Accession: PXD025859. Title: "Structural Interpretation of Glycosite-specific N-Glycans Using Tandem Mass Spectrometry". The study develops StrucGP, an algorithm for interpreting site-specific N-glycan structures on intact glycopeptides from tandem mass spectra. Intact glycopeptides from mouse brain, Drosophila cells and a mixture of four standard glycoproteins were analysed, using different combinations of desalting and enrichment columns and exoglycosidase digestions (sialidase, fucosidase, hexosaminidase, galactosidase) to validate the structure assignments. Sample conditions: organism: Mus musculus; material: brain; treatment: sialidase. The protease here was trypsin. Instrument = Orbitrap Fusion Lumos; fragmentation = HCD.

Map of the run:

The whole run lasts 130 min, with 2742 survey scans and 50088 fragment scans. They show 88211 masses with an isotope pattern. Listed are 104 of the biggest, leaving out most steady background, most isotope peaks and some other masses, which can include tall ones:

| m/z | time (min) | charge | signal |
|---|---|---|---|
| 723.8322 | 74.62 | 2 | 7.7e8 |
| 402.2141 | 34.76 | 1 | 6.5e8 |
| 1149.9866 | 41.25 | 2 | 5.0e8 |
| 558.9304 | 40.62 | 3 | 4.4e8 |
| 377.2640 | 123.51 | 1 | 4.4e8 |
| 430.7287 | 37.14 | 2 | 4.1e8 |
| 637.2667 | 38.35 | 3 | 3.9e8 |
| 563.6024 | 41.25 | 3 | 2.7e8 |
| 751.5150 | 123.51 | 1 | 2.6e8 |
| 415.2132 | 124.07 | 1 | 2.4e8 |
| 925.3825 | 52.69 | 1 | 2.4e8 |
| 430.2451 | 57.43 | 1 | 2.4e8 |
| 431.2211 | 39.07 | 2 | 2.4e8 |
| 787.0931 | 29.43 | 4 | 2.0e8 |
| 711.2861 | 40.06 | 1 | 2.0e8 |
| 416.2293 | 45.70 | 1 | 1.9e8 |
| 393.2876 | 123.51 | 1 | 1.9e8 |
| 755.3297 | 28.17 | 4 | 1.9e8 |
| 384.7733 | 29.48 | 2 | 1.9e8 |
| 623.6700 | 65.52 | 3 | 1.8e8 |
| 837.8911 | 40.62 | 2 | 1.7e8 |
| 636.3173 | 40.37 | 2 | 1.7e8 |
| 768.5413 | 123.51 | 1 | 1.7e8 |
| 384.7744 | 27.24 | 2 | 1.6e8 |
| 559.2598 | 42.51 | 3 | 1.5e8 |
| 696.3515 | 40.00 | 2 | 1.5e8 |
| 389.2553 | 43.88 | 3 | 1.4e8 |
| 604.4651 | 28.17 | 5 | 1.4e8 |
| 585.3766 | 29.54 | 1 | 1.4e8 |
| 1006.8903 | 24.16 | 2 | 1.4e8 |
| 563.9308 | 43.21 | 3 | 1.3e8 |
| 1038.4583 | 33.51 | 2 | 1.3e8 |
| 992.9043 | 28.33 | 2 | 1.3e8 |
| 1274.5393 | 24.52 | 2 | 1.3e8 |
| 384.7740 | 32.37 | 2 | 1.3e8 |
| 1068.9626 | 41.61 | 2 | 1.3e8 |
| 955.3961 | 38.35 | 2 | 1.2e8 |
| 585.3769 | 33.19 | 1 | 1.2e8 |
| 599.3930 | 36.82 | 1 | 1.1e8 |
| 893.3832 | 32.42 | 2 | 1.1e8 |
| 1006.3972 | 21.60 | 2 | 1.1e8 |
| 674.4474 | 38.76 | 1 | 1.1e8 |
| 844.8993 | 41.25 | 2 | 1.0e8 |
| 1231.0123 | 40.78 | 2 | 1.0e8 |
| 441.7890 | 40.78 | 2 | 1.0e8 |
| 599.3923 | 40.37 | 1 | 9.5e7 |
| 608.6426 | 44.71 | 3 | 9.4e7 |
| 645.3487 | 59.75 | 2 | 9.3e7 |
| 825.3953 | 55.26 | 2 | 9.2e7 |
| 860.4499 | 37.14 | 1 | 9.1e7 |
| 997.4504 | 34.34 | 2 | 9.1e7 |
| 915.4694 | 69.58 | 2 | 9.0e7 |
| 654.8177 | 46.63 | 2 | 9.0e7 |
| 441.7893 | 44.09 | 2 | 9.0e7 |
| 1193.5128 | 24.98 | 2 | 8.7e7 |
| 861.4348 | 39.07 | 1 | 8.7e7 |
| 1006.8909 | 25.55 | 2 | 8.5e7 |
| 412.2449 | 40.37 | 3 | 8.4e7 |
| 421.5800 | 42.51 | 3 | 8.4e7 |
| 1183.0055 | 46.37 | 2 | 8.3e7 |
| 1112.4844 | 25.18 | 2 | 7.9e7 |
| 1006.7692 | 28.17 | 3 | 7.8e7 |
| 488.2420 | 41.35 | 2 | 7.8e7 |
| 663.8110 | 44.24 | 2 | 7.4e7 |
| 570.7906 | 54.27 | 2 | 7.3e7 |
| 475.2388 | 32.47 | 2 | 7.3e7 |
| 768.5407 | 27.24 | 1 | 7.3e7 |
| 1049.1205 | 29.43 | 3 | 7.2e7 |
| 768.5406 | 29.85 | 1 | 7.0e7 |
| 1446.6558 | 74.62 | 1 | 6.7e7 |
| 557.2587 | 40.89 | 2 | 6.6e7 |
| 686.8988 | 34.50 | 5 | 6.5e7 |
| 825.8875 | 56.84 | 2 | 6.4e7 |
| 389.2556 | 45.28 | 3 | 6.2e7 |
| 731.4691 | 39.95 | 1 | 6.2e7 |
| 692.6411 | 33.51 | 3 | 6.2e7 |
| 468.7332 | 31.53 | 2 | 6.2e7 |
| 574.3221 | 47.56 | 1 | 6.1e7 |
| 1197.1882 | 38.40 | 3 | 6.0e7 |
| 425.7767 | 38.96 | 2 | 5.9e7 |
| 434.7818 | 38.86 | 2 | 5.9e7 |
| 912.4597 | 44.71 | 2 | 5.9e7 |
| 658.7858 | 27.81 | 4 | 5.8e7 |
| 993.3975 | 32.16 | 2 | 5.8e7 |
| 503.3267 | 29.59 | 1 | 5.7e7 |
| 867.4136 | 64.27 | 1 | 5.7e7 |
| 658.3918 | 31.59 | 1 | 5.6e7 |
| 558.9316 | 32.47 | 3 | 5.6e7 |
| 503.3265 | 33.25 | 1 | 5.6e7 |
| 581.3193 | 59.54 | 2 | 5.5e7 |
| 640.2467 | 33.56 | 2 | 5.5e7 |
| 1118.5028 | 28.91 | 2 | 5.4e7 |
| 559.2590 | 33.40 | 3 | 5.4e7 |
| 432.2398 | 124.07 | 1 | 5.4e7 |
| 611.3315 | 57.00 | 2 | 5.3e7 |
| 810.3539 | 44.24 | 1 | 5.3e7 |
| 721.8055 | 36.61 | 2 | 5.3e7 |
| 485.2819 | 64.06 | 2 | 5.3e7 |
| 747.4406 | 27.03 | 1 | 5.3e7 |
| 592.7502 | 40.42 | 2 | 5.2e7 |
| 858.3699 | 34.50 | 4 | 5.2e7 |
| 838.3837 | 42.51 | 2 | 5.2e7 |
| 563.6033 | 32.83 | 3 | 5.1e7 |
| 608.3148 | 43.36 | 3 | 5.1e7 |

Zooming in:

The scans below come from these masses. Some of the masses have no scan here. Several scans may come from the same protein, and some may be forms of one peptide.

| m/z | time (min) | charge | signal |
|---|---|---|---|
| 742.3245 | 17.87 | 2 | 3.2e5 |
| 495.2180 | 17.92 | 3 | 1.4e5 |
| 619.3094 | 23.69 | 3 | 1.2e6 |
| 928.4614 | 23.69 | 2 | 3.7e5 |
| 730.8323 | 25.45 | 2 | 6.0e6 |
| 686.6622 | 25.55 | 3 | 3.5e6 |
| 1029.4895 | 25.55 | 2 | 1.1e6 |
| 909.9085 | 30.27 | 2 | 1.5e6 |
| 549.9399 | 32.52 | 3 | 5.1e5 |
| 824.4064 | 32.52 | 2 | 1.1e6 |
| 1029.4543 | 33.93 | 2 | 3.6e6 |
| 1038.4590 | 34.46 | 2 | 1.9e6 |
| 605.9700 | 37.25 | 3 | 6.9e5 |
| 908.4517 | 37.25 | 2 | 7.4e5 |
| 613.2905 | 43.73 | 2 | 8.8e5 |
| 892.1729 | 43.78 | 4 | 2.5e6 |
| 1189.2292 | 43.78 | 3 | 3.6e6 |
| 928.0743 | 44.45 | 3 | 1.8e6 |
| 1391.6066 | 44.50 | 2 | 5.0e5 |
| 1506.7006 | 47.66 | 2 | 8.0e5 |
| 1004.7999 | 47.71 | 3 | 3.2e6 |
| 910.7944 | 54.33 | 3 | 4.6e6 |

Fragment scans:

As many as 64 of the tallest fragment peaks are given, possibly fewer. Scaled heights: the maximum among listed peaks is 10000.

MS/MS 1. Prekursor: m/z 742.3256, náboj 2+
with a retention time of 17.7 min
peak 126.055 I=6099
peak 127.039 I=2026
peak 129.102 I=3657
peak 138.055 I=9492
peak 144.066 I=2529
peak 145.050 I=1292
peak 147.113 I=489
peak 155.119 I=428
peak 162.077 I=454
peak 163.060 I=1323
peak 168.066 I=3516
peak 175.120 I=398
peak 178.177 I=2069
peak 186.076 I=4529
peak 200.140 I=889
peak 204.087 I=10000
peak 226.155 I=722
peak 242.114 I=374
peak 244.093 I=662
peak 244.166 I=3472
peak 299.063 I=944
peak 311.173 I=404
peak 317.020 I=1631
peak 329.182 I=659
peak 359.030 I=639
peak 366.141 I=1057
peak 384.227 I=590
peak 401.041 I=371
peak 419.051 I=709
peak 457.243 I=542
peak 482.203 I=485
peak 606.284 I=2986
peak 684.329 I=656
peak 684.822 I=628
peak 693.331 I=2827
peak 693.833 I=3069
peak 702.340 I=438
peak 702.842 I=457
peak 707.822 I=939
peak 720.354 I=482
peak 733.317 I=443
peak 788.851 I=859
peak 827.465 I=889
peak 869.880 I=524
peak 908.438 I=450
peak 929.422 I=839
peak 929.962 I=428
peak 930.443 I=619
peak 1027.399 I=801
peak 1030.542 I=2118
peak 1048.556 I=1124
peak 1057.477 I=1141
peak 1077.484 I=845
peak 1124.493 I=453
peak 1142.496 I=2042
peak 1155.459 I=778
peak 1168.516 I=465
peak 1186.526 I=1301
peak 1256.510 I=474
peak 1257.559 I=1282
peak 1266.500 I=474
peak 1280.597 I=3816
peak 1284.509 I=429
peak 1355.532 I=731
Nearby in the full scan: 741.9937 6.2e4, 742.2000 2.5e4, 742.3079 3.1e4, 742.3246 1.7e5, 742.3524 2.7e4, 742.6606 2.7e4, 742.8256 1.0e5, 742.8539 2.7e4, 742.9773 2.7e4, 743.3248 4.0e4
Sequences that fit:
1) KAEGAGTEEEGT(ph)PK [probable]
Source protein: Brain acid soluble protein 1 (Basp1, Q91XV3)
Interpreted peaks: y1-H2O at 129.102 | y1 at 147.113 | b2 at 200.140 | y2-H2O at 226.155 | y2 at 244.166 | b3-H2O at 311.173 | b3 at 329.182 | y4-H3PO4 at 384.227 | b5 at 457.243 | y4 at 482.203 | p-H3PO4++ at 693.331 | p-H3PO4++ 13C at 693.833 | p-H2O++ at 733.317 | y9-H3PO4 at 929.422 | y9 at 1027.399 | y11-H3PO4 at 1057.477 | b12-H3PO4 at 1142.496 | y11 at 1155.459 | y12-H3PO4 at 1186.526 | y13-H3PO4 at 1257.559 | y12-H2O at 1266.500 | y12 at 1284.509 | y13 at 1355.532

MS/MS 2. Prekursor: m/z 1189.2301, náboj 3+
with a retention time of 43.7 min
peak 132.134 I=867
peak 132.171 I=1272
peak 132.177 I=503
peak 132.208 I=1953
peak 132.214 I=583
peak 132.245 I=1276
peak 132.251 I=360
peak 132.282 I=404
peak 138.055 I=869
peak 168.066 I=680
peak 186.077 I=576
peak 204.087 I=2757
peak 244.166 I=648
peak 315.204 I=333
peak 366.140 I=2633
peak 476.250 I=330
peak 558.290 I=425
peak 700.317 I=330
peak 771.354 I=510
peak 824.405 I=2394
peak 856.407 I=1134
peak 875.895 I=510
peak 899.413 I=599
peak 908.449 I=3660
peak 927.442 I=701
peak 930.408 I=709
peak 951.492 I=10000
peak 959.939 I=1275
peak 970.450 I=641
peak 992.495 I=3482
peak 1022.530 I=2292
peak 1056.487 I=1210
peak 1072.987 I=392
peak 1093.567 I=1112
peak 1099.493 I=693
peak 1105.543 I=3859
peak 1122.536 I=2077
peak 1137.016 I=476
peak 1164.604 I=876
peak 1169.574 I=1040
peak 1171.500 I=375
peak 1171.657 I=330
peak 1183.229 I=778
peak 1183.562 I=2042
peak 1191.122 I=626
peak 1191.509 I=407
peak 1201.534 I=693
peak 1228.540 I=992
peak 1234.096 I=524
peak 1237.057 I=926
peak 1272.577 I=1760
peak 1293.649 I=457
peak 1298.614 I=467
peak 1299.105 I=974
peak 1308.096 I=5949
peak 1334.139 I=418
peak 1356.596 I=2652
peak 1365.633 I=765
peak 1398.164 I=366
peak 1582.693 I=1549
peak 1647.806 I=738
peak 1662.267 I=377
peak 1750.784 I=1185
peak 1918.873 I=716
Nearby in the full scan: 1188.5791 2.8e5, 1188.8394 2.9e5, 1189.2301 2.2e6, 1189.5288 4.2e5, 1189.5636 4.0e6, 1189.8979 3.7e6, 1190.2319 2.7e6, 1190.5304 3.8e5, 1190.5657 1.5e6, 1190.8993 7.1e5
Sequences that fit:
1) AEPEKSEGAAEEQPEPAPAPEQEAAAPGPAAGGEAPK [confident]
Source protein: Brain acid soluble protein 1 (Basp1, Q91XV3)
Interpreted peaks: y2 at 244.166 | y3 at 315.204 | y11++ at 476.250 | y6 at 558.290 | b7 at 771.354 | y18++ at 824.405 | b17++ at 875.895 | b9 at 899.413 | y20++ at 908.449 | y11 at 951.492 | b19++ at 959.939 | b10 at 970.450 | y22++ at 992.495 | y12 at 1022.530 | b21++ at 1072.987 | y13 at 1093.567 | b11 at 1099.493 | y24++ at 1105.543 | y35+++ at 1122.536 | b22++ at 1137.016 | y14 at 1164.604 | y25++ at 1169.574 | p-H2O+++ at 1183.229 | p-NH3+++ at 1183.562 | b23++ at 1201.534 | b12 at 1228.540 | y26++ at 1234.096 | b24++ at 1237.057 | b25++ at 1272.577 | y15 at 1293.649 | y27++ at 1298.614 | y27++ 13C at 1299.105 | b26++ at 1308.096 | y28++ at 1334.139 | b13 at 1356.596 | y30++ at 1398.164 | b15 at 1582.693 | y18 at 1647.806 | b17 at 1750.784 | b19 at 1918.873

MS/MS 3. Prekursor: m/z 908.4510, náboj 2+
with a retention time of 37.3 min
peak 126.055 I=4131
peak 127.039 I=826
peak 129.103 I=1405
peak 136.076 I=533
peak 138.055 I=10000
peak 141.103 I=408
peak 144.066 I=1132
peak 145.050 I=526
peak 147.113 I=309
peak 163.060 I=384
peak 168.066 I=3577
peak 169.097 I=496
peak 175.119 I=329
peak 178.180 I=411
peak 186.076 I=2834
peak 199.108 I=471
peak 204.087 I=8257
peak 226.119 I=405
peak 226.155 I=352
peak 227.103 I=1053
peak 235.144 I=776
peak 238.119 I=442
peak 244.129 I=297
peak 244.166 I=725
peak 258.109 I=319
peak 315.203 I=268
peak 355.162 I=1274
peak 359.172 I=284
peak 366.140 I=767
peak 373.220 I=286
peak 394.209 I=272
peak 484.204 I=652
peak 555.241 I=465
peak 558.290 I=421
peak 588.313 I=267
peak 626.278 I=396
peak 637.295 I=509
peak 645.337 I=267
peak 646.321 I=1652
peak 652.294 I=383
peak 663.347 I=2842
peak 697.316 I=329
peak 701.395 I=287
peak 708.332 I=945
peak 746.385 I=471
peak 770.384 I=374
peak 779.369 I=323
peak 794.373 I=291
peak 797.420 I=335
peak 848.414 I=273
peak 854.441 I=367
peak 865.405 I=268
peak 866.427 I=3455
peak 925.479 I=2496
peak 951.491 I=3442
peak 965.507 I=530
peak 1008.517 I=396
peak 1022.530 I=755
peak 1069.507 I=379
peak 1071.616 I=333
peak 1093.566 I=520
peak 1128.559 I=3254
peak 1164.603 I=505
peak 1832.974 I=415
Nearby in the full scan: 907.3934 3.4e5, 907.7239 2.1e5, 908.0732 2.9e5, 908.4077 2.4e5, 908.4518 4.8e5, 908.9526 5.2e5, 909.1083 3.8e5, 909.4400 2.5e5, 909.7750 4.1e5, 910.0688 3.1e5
Against scan 2, the neutral mass is about 1749.78 Da lighter. Recurring here: that scan's y2, y3, y6, y11, y12, y13 and y14. Moved by the same mass: scan 2's b19 to 169.097 (b2 here).
Sequences that fit:
1) PAPEQEAAAPGPAAGGEAPK [probable]
Source protein: Brain acid soluble protein 1 (Basp1, Q91XV3)
Interpreted peaks: y1-H2O at 129.103 | a2 at 141.103 | y1 at 147.113 | b2 at 169.097 | y2-H2O at 226.155 | y2 at 244.166 | y3 at 315.203 | y6 at 558.290 | b6 at 652.294 | b8 at 794.373 | y9 at 797.420 | y10 at 854.441 | b9 at 865.405 | y11 at 951.491 | y12 at 1022.530 | y13 at 1093.566 | y14 at 1164.603

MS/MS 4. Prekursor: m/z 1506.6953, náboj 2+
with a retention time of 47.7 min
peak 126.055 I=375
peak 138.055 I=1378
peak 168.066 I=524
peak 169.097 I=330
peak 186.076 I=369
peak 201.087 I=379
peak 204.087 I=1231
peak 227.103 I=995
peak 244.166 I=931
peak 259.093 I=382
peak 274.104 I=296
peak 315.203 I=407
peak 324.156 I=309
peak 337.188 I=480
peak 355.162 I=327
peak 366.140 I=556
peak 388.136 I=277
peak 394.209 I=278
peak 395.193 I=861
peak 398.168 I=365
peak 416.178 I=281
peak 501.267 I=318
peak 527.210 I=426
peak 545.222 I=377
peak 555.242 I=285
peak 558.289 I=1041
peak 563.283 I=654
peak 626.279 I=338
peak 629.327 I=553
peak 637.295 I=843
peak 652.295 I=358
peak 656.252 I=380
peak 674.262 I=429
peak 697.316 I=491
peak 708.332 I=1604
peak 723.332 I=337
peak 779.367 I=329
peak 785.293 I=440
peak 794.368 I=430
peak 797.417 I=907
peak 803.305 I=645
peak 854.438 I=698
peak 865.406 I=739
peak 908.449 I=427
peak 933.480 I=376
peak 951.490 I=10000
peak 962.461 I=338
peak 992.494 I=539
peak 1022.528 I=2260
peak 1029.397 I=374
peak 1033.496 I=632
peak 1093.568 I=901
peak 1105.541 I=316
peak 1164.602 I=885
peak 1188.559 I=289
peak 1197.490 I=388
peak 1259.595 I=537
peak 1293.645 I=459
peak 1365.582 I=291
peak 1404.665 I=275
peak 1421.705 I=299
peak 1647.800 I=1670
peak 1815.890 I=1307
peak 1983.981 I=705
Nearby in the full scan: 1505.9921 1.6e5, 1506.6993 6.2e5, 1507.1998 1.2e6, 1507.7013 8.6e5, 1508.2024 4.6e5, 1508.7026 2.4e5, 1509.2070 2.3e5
Compared with scan 2, the neutral mass is about 553.29 Da lighter. Shared peaks include scan 2's y12, y13, y14, y15, y18, y20++, y22++ and y24++. Shifted by that mass: that scan's b13 to 803.305 (b8 here), b15 to 1029.397 (b10 here), b17 to 1197.490 (b12 here), b19 to 1365.582 (b14 here).
Sequences that fit:
1) SEGAAEEQ(deam)PEPAPAPEQEAAAPGPAAGGEAPK [confident]
Source protein: Brain acid soluble protein 1 (Basp1, Q91XV3)
Interpreted peaks: internal PA at 169.097 | internal AE at 201.087 | internal Q(deam)P at 227.103 | y2 at 244.166 | internal EE at 259.093 | b3 at 274.104 | y3 at 315.203 | internal PEP at 324.156 | internal PAPA at 337.188 | internal PEQ at 355.162 | internal EEQ(deam) at 388.136 | internal PGPAA at 394.209 | internal PEPA at 395.193 | b5-H2O at 398.168 | b5 at 416.178 | y5 at 501.267 | b6-H2O at 527.210 | b6 at 545.222 | internal PEQEA at 555.242 | y6 at 558.289 | internal PEPAPA at 563.283 | internal PEQEAA at 626.279 | y7 at 629.327 | internal PAPEQE at 652.295 | b7-H2O at 656.252 | b7 at 674.262 | b8-H2O at 785.293 | y9 at 797.417 | b8 at 803.305 | y10 at 854.438 | y20++ at 908.449 | y11-H2O at 933.480 | y11 at 951.490 | y22++ at 992.494 | y12 at 1022.528 | b10 at 1029.397 | y13 at 1093.568 | y24++ at 1105.541 | y14 at 1164.602 | b12 at 1197.490 | y15 at 1293.645 | b14 at 1365.582 | y16 at 1421.705 | y18 at 1647.800 | y20 at 1815.890 | y22 at 1983.981

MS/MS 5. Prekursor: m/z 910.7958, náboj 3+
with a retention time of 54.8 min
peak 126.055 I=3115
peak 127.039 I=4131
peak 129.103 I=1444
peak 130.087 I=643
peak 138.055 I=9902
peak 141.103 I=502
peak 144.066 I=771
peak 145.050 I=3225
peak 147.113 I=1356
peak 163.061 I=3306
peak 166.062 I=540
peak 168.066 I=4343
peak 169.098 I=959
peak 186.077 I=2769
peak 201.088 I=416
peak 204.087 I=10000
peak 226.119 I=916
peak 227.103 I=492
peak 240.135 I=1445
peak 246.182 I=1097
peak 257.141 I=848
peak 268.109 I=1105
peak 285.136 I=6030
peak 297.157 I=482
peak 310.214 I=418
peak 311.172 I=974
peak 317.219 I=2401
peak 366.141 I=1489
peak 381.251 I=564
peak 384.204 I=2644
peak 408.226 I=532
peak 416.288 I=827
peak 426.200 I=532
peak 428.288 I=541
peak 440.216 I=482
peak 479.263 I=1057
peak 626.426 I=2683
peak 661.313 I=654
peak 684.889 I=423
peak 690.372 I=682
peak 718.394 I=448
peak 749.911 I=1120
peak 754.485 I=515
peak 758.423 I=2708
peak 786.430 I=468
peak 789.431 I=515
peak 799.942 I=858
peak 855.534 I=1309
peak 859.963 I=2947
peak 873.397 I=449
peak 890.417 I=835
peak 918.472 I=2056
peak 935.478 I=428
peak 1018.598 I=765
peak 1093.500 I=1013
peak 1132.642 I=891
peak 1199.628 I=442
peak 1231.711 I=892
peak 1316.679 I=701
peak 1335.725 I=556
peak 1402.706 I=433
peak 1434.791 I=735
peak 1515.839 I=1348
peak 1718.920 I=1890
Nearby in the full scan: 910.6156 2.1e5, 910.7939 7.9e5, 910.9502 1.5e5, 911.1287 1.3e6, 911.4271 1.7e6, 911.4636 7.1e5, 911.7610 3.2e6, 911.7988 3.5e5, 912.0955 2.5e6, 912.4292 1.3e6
Sequences that fit:
1) APAPAAPAAAEPQAEAPAAAASSEQ(deam)SVAVK [likely]
Source protein: Brain acid soluble protein 1 (Basp1, Q91XV3), if the peptide is right
Interpreted peaks: y1-H2O at 129.103 | y1-NH3 at 130.087 | a2 at 141.103 | y1 at 147.113 | b2 at 169.098 | b3 at 240.135 | y2 at 246.182 | y3 at 317.219 | b5 at 408.226 | y4 at 416.288 | b6 at 479.263 | b9 at 718.394 | b10 at 789.431 | b11 at 918.472 | y9 at 935.478 | y14 at 1316.679

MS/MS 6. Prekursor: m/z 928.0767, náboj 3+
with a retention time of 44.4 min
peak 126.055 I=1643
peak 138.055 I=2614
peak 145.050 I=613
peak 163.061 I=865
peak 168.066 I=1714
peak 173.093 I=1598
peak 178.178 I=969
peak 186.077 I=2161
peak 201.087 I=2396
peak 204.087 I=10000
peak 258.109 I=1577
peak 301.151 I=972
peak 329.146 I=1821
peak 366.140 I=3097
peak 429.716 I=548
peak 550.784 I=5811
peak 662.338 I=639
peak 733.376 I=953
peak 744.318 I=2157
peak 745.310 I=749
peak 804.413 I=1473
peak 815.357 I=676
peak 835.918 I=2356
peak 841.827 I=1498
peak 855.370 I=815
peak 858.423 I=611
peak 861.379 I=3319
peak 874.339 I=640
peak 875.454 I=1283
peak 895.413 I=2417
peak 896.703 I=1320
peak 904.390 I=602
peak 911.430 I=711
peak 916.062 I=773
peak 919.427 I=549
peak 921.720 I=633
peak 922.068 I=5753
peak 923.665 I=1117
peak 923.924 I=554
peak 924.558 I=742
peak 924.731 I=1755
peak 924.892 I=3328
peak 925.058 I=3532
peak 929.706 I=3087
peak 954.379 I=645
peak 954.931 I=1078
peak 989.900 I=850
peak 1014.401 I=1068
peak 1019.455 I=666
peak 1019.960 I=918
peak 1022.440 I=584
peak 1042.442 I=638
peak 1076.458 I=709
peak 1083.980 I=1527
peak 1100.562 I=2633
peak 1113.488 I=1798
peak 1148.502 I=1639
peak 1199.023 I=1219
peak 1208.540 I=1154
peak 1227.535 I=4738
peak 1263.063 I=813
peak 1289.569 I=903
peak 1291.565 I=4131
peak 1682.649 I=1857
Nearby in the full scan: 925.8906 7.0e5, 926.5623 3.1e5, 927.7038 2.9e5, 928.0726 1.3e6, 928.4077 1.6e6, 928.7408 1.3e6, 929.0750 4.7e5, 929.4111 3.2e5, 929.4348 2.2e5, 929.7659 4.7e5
Sequences that fit:
1) AEGAGTEEEGT(ph)PKESEPQAAADATEVK [probable]
Source protein: Brain acid soluble protein 1 (Basp1, Q91XV3)
Interpreted peaks: a2 at 173.093 | b2 at 201.087 | b3 at 258.109 | a4 at 301.151 | b4 at 329.146 | y9-NH3++ at 429.716 | y11++ at 550.784 | y6 at 662.338 | y7 at 733.376 | y8 at 804.413 | y16++ at 835.918 | b16++ at 841.827 | y9-NH3 at 858.423 | y25+++ at 861.379 | b9 at 874.339 | y9 at 875.454 | p-H3PO4+++ at 895.413 | y26+++ at 904.390 | p-H2O+++ at 922.068 | b18++ at 954.379 | y18++ at 954.931 | b19++ at 989.900 | b11-H3PO4 at 1014.401 | y19++ at 1019.455 | y19++ 13C at 1019.960 | y20++ at 1083.980 | y11 at 1100.562 | y21++ at 1148.502 | y22++ at 1199.023 | y23++ at 1227.535 | y24++ at 1263.063 | y25++ at 1291.565 | b16 at 1682.649

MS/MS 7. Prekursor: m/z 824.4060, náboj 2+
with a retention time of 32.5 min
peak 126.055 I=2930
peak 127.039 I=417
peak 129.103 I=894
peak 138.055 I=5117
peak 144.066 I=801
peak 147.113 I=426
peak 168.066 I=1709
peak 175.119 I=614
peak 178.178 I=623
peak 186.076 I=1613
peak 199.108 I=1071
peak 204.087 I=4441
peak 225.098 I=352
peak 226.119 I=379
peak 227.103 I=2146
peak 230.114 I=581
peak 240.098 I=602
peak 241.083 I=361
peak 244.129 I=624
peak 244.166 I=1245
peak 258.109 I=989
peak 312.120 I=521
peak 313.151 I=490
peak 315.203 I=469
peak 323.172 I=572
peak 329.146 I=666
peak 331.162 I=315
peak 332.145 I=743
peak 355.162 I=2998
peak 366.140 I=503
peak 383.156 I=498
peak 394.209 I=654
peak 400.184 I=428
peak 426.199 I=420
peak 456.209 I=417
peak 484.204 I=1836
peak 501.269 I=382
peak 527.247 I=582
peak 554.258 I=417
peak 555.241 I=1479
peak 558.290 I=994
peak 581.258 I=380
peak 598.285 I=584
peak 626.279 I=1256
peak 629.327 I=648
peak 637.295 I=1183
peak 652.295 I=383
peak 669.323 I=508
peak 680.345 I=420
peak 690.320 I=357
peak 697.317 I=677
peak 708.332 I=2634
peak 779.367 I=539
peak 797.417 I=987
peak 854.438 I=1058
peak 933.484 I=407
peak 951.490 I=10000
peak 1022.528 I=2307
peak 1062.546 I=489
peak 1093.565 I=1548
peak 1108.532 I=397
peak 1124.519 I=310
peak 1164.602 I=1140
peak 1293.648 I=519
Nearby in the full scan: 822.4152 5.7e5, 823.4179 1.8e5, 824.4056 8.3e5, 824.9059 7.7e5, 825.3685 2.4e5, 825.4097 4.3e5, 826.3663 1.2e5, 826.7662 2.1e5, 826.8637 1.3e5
Compared with scan 3, the neutral mass is about 168.09 Da lighter. Shared peaks include that scan's y3, y6, y9, y10, y11, y12, y13 and y14. Moved by the same mass: that scan's b6 to 484.204 (b4 here), b8 to 626.279 (b6 here), b9 to 697.317 (b7 here).
Sequences that fit:
1) PEQEAAAPGPAAGGEAPK [confident]
Source protein: Brain acid soluble protein 1 (Basp1, Q91XV3)
Interpreted peaks: y1-H2O at 129.103 | y1 at 147.113 | a2 at 199.108 | internal APG at 226.119 | b2 at 227.103 | internal EQ-CO at 230.114 | internal EQ-H2O at 240.098 | y2 at 244.166 | internal EQ at 258.109 | y3 at 315.203 | internal APGP at 323.172 | internal QEA at 329.146 | b3 at 355.162 | internal PGPAA at 394.209 | internal QEAA at 400.184 | a4 at 456.209 | b4 at 484.204 | y5 at 501.269 | a5 at 527.247 | b5 at 555.241 | y6 at 558.290 | a6 at 598.285 | b6 at 626.279 | y7 at 629.327 | a7 at 669.323 | b7 at 697.317 | y9 at 797.417 | y10 at 854.438 | y11-H2O at 933.484 | y11 at 951.490 | y12 at 1022.528 | y13 at 1093.565 | y14 at 1164.602 | y15 at 1293.648

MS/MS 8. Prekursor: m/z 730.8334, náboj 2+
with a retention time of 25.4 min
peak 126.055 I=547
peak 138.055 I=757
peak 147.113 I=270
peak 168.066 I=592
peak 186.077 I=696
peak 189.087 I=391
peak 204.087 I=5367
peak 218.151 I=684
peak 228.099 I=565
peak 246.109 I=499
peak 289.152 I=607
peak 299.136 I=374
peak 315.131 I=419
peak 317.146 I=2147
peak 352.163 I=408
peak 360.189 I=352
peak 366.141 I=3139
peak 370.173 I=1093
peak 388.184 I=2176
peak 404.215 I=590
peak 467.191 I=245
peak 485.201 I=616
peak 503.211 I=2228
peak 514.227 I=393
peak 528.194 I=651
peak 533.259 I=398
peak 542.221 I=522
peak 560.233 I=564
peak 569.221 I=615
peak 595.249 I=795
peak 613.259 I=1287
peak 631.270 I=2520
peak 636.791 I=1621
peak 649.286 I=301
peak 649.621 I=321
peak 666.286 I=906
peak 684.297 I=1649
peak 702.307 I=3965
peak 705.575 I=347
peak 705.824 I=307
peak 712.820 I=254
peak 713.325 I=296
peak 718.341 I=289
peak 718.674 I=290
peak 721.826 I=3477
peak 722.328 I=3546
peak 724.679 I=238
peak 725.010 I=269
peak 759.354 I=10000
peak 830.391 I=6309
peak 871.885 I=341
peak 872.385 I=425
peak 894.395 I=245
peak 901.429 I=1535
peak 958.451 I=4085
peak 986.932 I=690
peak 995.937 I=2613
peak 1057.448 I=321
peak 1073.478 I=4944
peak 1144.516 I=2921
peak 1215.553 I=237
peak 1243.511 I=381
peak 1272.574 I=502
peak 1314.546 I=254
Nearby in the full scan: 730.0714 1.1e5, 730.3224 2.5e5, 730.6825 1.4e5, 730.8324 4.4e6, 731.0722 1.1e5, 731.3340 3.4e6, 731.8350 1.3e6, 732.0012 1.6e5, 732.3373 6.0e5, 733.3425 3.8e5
Sequences that fit:
1) STGAADGAAPEEGEAK [confident]
Source protein: Brain acid soluble protein 1 (Basp1, Q91XV3)
Interpreted peaks: y1 at 147.113 | b2 at 189.087 | y2 at 218.151 | b3-H2O at 228.099 | b3 at 246.109 | a4 at 289.152 | b4-H2O at 299.136 | internal GAAD at 315.131 | b4 at 317.146 | a5 at 360.189 | b5-H2O at 370.173 | b5 at 388.184 | y4 at 404.215 | b6-H2O at 485.201 | b6 at 503.211 | y5 at 533.259 | b7-H2O at 542.221 | b7 at 560.233 | b8-H2O at 613.259 | b8 at 631.270 | y14++ at 636.791 | b9-H2O at 684.297 | b9 at 702.307 | p-H2O++ at 721.826 | p-H2O++ 13C at 722.328 | y7 at 759.354 | y8 at 830.391 | y9 at 901.429 | y10 at 958.451 | b12 at 1057.448 | y11 at 1073.478 | y12 at 1144.516 | y13 at 1215.553 | b14 at 1243.511 | y14 at 1272.574 | b15 at 1314.546

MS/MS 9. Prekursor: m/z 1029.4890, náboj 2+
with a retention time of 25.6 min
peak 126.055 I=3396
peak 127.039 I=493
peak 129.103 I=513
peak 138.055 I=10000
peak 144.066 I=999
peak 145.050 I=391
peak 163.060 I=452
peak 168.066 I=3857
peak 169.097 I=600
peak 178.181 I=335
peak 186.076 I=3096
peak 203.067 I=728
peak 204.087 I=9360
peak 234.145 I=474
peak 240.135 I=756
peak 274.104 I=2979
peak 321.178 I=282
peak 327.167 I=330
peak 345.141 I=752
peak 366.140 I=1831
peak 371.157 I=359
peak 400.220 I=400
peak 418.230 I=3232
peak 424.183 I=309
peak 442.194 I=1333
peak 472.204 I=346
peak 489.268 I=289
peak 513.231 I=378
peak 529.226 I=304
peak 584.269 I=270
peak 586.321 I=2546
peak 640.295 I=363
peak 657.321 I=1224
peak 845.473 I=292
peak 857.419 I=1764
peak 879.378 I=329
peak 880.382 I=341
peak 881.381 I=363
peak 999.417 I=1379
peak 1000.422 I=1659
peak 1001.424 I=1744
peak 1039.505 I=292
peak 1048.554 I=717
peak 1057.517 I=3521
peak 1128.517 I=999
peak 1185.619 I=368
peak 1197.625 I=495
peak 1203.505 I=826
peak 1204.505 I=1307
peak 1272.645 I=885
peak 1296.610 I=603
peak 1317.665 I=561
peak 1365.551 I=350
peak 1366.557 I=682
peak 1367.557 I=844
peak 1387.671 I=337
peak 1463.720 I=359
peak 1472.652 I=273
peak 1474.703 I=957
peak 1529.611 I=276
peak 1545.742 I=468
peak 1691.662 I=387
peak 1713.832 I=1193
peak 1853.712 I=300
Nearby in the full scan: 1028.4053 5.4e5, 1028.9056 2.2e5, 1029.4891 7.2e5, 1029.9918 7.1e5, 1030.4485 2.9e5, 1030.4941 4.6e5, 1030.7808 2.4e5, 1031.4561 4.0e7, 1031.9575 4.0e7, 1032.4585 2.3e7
Sequences that fit:
1) SDAAPAASDSKPSSAEPAPSSK [confident]
Source protein: Brain acid soluble protein 1 (Basp1, Q91XV3)
Interpreted peaks: y1-H2O at 129.103 | b2 at 203.067 | y2 at 234.145 | internal AAP at 240.135 | b3 at 274.104 | y3 at 321.178 | internal PAAS at 327.167 | b4 at 345.141 | y4-H2O at 400.220 | y4 at 418.230 | b5-H2O at 424.183 | b5 at 442.194 | internal PSSAE at 472.204 | y5 at 489.268 | b6 at 513.231 | internal PAASDS at 529.226 | b7 at 584.269 | y6 at 586.321 | y18++ at 857.419 | y11-H2O at 1039.505 | y11 at 1057.517 | y12 at 1185.619 | y13 at 1272.645 | y14 at 1387.671 | b16 at 1472.652 | y15 at 1474.703 | y16 at 1545.742 | y18 at 1713.832

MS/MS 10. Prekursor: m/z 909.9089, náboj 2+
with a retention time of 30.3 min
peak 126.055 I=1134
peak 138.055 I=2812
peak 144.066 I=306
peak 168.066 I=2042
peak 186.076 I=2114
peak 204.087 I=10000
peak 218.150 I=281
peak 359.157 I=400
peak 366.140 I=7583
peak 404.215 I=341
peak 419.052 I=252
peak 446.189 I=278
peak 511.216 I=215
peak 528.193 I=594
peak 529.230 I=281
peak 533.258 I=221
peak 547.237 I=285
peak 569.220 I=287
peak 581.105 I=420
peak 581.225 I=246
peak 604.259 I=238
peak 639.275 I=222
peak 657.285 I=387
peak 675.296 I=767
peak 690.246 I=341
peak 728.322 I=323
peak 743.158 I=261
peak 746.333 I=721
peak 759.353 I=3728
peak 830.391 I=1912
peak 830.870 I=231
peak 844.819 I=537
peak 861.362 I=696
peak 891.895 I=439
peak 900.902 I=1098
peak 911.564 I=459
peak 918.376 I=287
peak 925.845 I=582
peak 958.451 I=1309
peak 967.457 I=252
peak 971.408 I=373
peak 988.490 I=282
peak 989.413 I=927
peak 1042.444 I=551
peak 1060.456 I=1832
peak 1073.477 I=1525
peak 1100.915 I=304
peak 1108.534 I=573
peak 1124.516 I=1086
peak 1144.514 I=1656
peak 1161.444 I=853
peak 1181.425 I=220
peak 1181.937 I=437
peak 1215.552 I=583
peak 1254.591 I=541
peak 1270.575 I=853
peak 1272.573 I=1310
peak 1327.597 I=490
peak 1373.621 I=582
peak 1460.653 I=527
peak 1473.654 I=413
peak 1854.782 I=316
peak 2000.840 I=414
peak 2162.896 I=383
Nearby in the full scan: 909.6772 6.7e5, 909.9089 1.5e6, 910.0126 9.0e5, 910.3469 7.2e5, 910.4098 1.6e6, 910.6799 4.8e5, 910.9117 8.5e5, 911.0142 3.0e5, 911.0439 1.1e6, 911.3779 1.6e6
Against scan 8, this peptide measures about 358.15 Da heavier. The peaks in common include scan 8's y5, y7, y8, y10, y11, y12, y13 and y14. Shifted by that mass: scan 8's b2 to 547.237 (b6 here), b3 to 604.259 (b7 here), b4 to 675.296 (b8 here), b5 to 746.333 (b9 here), b6 to 861.362 (b10 here).
Sequences that fit:
1) ASAESTGAADGAAPEEGEAK [confident]
Source protein: Brain acid soluble protein 1 (Basp1, Q91XV3)
Interpreted peaks: y2 at 218.150 | b4 at 359.157 | y4 at 404.215 | b5 at 446.189 | b6-H2O at 529.230 | y5 at 533.258 | b6 at 547.237 | b7 at 604.259 | b8-H2O at 657.285 | b8 at 675.296 | b9-H2O at 728.322 | b9 at 746.333 | y7 at 759.353 | y8 at 830.391 | y18++ at 830.870 | b10 at 861.362 | p-H2O++ at 900.902 | b11 at 918.376 | y10 at 958.451 | b12-H2O at 971.408 | b12 at 989.413 | b13-H2O at 1042.444 | b13 at 1060.456 | y11 at 1073.477 | y12 at 1144.514 | y13 at 1215.552 | y14 at 1272.573 | y15 at 1373.621 | y16 at 1460.653

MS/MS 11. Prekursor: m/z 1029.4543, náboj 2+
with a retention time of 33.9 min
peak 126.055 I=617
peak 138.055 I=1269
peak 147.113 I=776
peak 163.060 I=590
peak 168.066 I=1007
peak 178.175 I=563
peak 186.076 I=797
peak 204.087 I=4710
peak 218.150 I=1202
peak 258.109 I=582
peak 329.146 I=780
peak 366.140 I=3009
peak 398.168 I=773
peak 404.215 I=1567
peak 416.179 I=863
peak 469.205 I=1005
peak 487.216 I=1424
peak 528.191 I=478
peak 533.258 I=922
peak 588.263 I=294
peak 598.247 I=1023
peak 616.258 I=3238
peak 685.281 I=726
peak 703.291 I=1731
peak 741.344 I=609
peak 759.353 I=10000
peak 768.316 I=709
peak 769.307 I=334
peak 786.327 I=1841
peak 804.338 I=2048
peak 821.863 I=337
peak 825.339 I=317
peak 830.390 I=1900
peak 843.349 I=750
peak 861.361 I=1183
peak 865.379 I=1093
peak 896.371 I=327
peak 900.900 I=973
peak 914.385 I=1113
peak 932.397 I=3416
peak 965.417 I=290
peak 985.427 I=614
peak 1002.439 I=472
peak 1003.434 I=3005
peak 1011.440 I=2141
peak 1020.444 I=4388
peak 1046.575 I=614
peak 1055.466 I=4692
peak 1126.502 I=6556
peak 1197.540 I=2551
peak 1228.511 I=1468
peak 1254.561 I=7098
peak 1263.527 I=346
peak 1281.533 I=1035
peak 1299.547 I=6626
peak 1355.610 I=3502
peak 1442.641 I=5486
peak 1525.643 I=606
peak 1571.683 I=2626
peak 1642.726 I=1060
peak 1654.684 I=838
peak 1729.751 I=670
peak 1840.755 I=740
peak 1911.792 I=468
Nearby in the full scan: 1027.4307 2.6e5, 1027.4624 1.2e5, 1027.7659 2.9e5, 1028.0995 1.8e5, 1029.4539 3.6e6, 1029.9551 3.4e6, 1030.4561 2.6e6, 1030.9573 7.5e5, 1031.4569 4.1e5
Relative to scan 10, the neutral mass is about 239.09 Da heavier. The peaks in common include that scan's y2, y4, y5, y7 and y8. Shifted by that mass: scan 10's b12 to 1228.511 (b15 here), b13 to 1299.547 (b16 here), y10 to 1197.540 (y13 here).
Sequences that fit:
1) AGEASAESTGAAD(-h2o)GAAPEEGEAK [probable]
Source protein: Brain acid soluble protein 1 (Basp1, Q91XV3)
Interpreted peaks: y1 at 147.113 | y2 at 218.150 | b3 at 258.109 | b4 at 329.146 | b5-H2O at 398.168 | y4 at 404.215 | b5 at 416.179 | b6-H2O at 469.205 | b6 at 487.216 | y5 at 533.258 | a7 at 588.263 | b7-H2O at 598.247 | b7 at 616.258 | b8-H2O at 685.281 | b8 at 703.291 | y7-H2O at 741.344 | y7 at 759.353 | b9-H2O at 786.327 | b9 at 804.338 | y18++ at 821.863 | y8 at 830.390 | b10-H2O at 843.349 | b10 at 861.361 | y19++ at 865.379 | y20++ at 900.900 | b11-H2O at 914.385 | b11 at 932.397 | y21++ at 965.417 | b12-H2O at 985.427 | b12 at 1003.434 | p-H2O++ at 1020.444 | y11 at 1055.466 | y12 at 1126.502 | y13 at 1197.540 | b15 at 1228.511 | y14 at 1254.561 | b16-H2O at 1281.533 | b16 at 1299.547 | y15 at 1355.610 | y16 at 1442.641 | b18 at 1525.643 | y17 at 1571.683 | y18 at 1642.726 | b19 at 1654.684 | y19 at 1729.751 | b21 at 1840.755 | b22 at 1911.792

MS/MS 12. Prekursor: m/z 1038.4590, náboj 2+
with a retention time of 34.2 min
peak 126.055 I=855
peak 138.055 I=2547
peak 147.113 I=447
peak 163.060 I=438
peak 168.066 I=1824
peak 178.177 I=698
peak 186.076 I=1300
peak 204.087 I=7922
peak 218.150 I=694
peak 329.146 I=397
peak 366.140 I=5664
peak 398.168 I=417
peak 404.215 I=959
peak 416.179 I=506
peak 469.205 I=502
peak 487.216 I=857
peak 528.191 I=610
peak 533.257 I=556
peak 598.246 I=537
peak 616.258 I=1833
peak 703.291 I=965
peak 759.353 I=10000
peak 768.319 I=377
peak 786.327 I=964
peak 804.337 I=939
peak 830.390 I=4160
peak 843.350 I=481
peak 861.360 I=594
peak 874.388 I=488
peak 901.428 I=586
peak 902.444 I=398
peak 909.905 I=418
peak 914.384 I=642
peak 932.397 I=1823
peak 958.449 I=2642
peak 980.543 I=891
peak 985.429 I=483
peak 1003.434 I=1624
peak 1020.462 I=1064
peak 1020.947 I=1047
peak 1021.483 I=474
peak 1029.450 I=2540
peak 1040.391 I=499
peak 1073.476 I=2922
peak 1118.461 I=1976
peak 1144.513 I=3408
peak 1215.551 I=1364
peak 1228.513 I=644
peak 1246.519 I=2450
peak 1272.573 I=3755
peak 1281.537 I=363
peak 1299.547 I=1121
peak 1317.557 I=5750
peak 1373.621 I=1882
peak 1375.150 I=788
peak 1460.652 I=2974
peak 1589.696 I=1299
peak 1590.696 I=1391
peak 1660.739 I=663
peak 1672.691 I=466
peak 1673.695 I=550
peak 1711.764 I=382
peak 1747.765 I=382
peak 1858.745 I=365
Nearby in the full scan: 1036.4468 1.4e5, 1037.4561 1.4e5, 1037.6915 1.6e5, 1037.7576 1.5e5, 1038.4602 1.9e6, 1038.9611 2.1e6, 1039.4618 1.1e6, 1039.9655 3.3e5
Relative to scan 11, this peptide measures about 18.01 Da heavier. Shared peaks include that scan's b11, b12, y1, y2, y4, y5, y7 and y8. Moved by the same mass: that scan's b15 to 1246.519, b16 to 1317.557, b19 to 1672.691, b21 to 1858.745, y11 to 1073.476.
Sequences that fit:
1) AGEASAESTGAADGAAPEEGEAK [confident]
Source protein: Brain acid soluble protein 1 (Basp1, Q91XV3)
Interpreted peaks: y1 at 147.113 | y2 at 218.150 | b4 at 329.146 | b5-H2O at 398.168 | y4 at 404.215 | b5 at 416.179 | b6-H2O at 469.205 | b6 at 487.216 | y5 at 533.257 | b7-H2O at 598.246 | b7 at 616.258 | b8 at 703.291 | y7 at 759.353 | b9-H2O at 786.327 | b9 at 804.337 | y8 at 830.390 | b10-H2O at 843.350 | b10 at 861.360 | y19++ at 874.388 | y9 at 901.428 | y20++ at 909.905 | b11-H2O at 914.384 | b11 at 932.397 | y10 at 958.449 | b12-H2O at 985.429 | b12 at 1003.434 | p-H2O++ at 1029.450 | y11 at 1073.476 | b13 at 1118.461 | y12 at 1144.513 | y13 at 1215.551 | b15-H2O at 1228.513 | b15 at 1246.519 | y14 at 1272.573 | b16-H2O at 1299.547 | b16 at 1317.557 | y15 at 1373.621 | y16 at 1460.652 | y17 at 1589.696 | y17 13C at 1590.696 | y18 at 1660.739 | b19 at 1672.691 | b19 13C at 1673.695 | y19 at 1747.765 | b21 at 1858.745

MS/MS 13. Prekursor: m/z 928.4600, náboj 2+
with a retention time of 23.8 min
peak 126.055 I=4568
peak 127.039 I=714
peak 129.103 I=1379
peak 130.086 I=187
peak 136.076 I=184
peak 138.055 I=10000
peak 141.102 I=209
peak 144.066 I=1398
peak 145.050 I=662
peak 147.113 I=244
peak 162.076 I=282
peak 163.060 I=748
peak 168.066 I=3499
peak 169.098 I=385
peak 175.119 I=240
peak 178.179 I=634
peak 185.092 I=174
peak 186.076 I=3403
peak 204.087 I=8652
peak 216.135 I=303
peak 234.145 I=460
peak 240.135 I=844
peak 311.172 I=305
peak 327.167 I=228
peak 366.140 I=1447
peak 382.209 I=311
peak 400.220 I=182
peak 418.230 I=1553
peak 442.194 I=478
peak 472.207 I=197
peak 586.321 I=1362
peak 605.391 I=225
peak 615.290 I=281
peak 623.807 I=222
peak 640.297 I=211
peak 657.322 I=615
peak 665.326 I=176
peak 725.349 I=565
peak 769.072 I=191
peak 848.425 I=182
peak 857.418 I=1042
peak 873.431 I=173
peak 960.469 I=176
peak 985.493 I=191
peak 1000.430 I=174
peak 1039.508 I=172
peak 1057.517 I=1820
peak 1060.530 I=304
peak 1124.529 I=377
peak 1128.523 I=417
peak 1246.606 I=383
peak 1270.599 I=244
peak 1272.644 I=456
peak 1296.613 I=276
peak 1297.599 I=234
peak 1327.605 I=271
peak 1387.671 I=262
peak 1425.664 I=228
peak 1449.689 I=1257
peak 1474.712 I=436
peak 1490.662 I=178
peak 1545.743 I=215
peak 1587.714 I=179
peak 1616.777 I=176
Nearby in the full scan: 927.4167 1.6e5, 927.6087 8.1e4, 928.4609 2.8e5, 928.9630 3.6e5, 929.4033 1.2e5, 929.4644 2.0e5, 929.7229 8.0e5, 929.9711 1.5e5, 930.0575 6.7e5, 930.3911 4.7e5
Compared with scan 9, this peptide measures about 202.06 Da lighter. Recurring here: that scan's y4, y6, y11, y13, y14, y15, y16 and y18++. Shifted by that mass: scan 9's b5 to 240.135 (b3 here), b6 to 311.172 (b4 here), b7 to 382.209 (b5 here), b16 to 1270.599 (b14 here).
Sequences that fit:
1) AAPAASDSKPSSAEPAPSSK [confident]
Source protein: Brain acid soluble protein 1 (Basp1, Q91XV3)
Interpreted peaks: y1-H2O at 129.103 | y1-NH3 at 130.086 | y1 at 147.113 | y2-H2O at 216.135 | y2 at 234.145 | b3 at 240.135 | b4 at 311.172 | b5 at 382.209 | y4-H2O at 400.220 | y4 at 418.230 | y6 at 586.321 | y18++ at 857.418 | y9 at 873.431 | y10 at 960.469 | y11-H2O at 1039.508 | y11 at 1057.517 | b13-NH3 at 1124.529 | b14 at 1270.599 | y13 at 1272.644 | y14 at 1387.671 | y15 at 1474.712 | y16 at 1545.743 | y17 at 1616.777

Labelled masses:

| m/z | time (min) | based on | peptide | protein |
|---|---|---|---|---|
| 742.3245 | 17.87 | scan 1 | KAEGAGTEEEGT(ph)PK | Basp1 |
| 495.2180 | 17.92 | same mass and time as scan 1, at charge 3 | KAEGAGTEEEGT(ph)PK | Basp1 |
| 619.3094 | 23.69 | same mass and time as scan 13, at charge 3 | AAPAASDSKPSSAEPAPSSK | Basp1 |
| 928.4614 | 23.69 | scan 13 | AAPAASDSKPSSAEPAPSSK | Basp1 |
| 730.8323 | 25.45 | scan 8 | STGAADGAAPEEGEAK | Basp1 |
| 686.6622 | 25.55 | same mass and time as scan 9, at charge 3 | SDAAPAASDSKPSSAEPAPSSK | Basp1 |
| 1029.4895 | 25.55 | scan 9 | SDAAPAASDSKPSSAEPAPSSK | Basp1 |
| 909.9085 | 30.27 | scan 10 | ASAESTGAADGAAPEEGEAK | Basp1 |
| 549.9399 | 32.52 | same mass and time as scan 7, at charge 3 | PEQEAAAPGPAAGGEAPK | Basp1 |
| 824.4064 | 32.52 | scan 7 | PEQEAAAPGPAAGGEAPK | Basp1 |
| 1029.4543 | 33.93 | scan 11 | AGEASAESTGAAD(-h2o)GAAPEEGEAK | Basp1 |
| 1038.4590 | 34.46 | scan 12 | AGEASAESTGAADGAAPEEGEAK | Basp1 |
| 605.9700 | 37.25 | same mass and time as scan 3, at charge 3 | PAPEQEAAAPGPAAGGEAPK | Basp1 |
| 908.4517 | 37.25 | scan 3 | PAPEQEAAAPGPAAGGEAPK | Basp1 |
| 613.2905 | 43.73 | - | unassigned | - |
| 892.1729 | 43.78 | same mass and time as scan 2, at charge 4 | AEPEKSEGAAEEQPEPAPAPEQEAAAPGPAAGGEAPK | Basp1 |
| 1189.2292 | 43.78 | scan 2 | AEPEKSEGAAEEQPEPAPAPEQEAAAPGPAAGGEAPK | Basp1 |
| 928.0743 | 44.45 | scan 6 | AEGAGTEEEGT(ph)PKESEPQAAADATEVK | Basp1 |
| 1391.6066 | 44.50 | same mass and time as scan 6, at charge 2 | AEGAGTEEEGT(ph)PKESEPQAAADATEVK | Basp1 |
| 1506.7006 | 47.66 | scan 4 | SEGAAEEQ(deam)PEPAPAPEQEAAAPGPAAGGEAPK | Basp1 |
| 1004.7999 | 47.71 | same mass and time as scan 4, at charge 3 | SEGAAEEQ(deam)PEPAPAPEQEAAAPGPAAGGEAPK | Basp1 |
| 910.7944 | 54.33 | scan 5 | APAPAAPAAAEPQAEAPAAAASSEQ(deam)SVAVK (uncertain) | Basp1, if the peptide is right |

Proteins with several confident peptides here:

- Scans 1, 2, 3, 4, 6, 7, 8, 9, 10, 11, 12 and 13: 11 peptides of Brain acid soluble protein 1 (Basp1, Q91XV3). These scans cover residues 25-52, 87-146 and 160-181 of its 226 residues. Scan 5 may belong here too.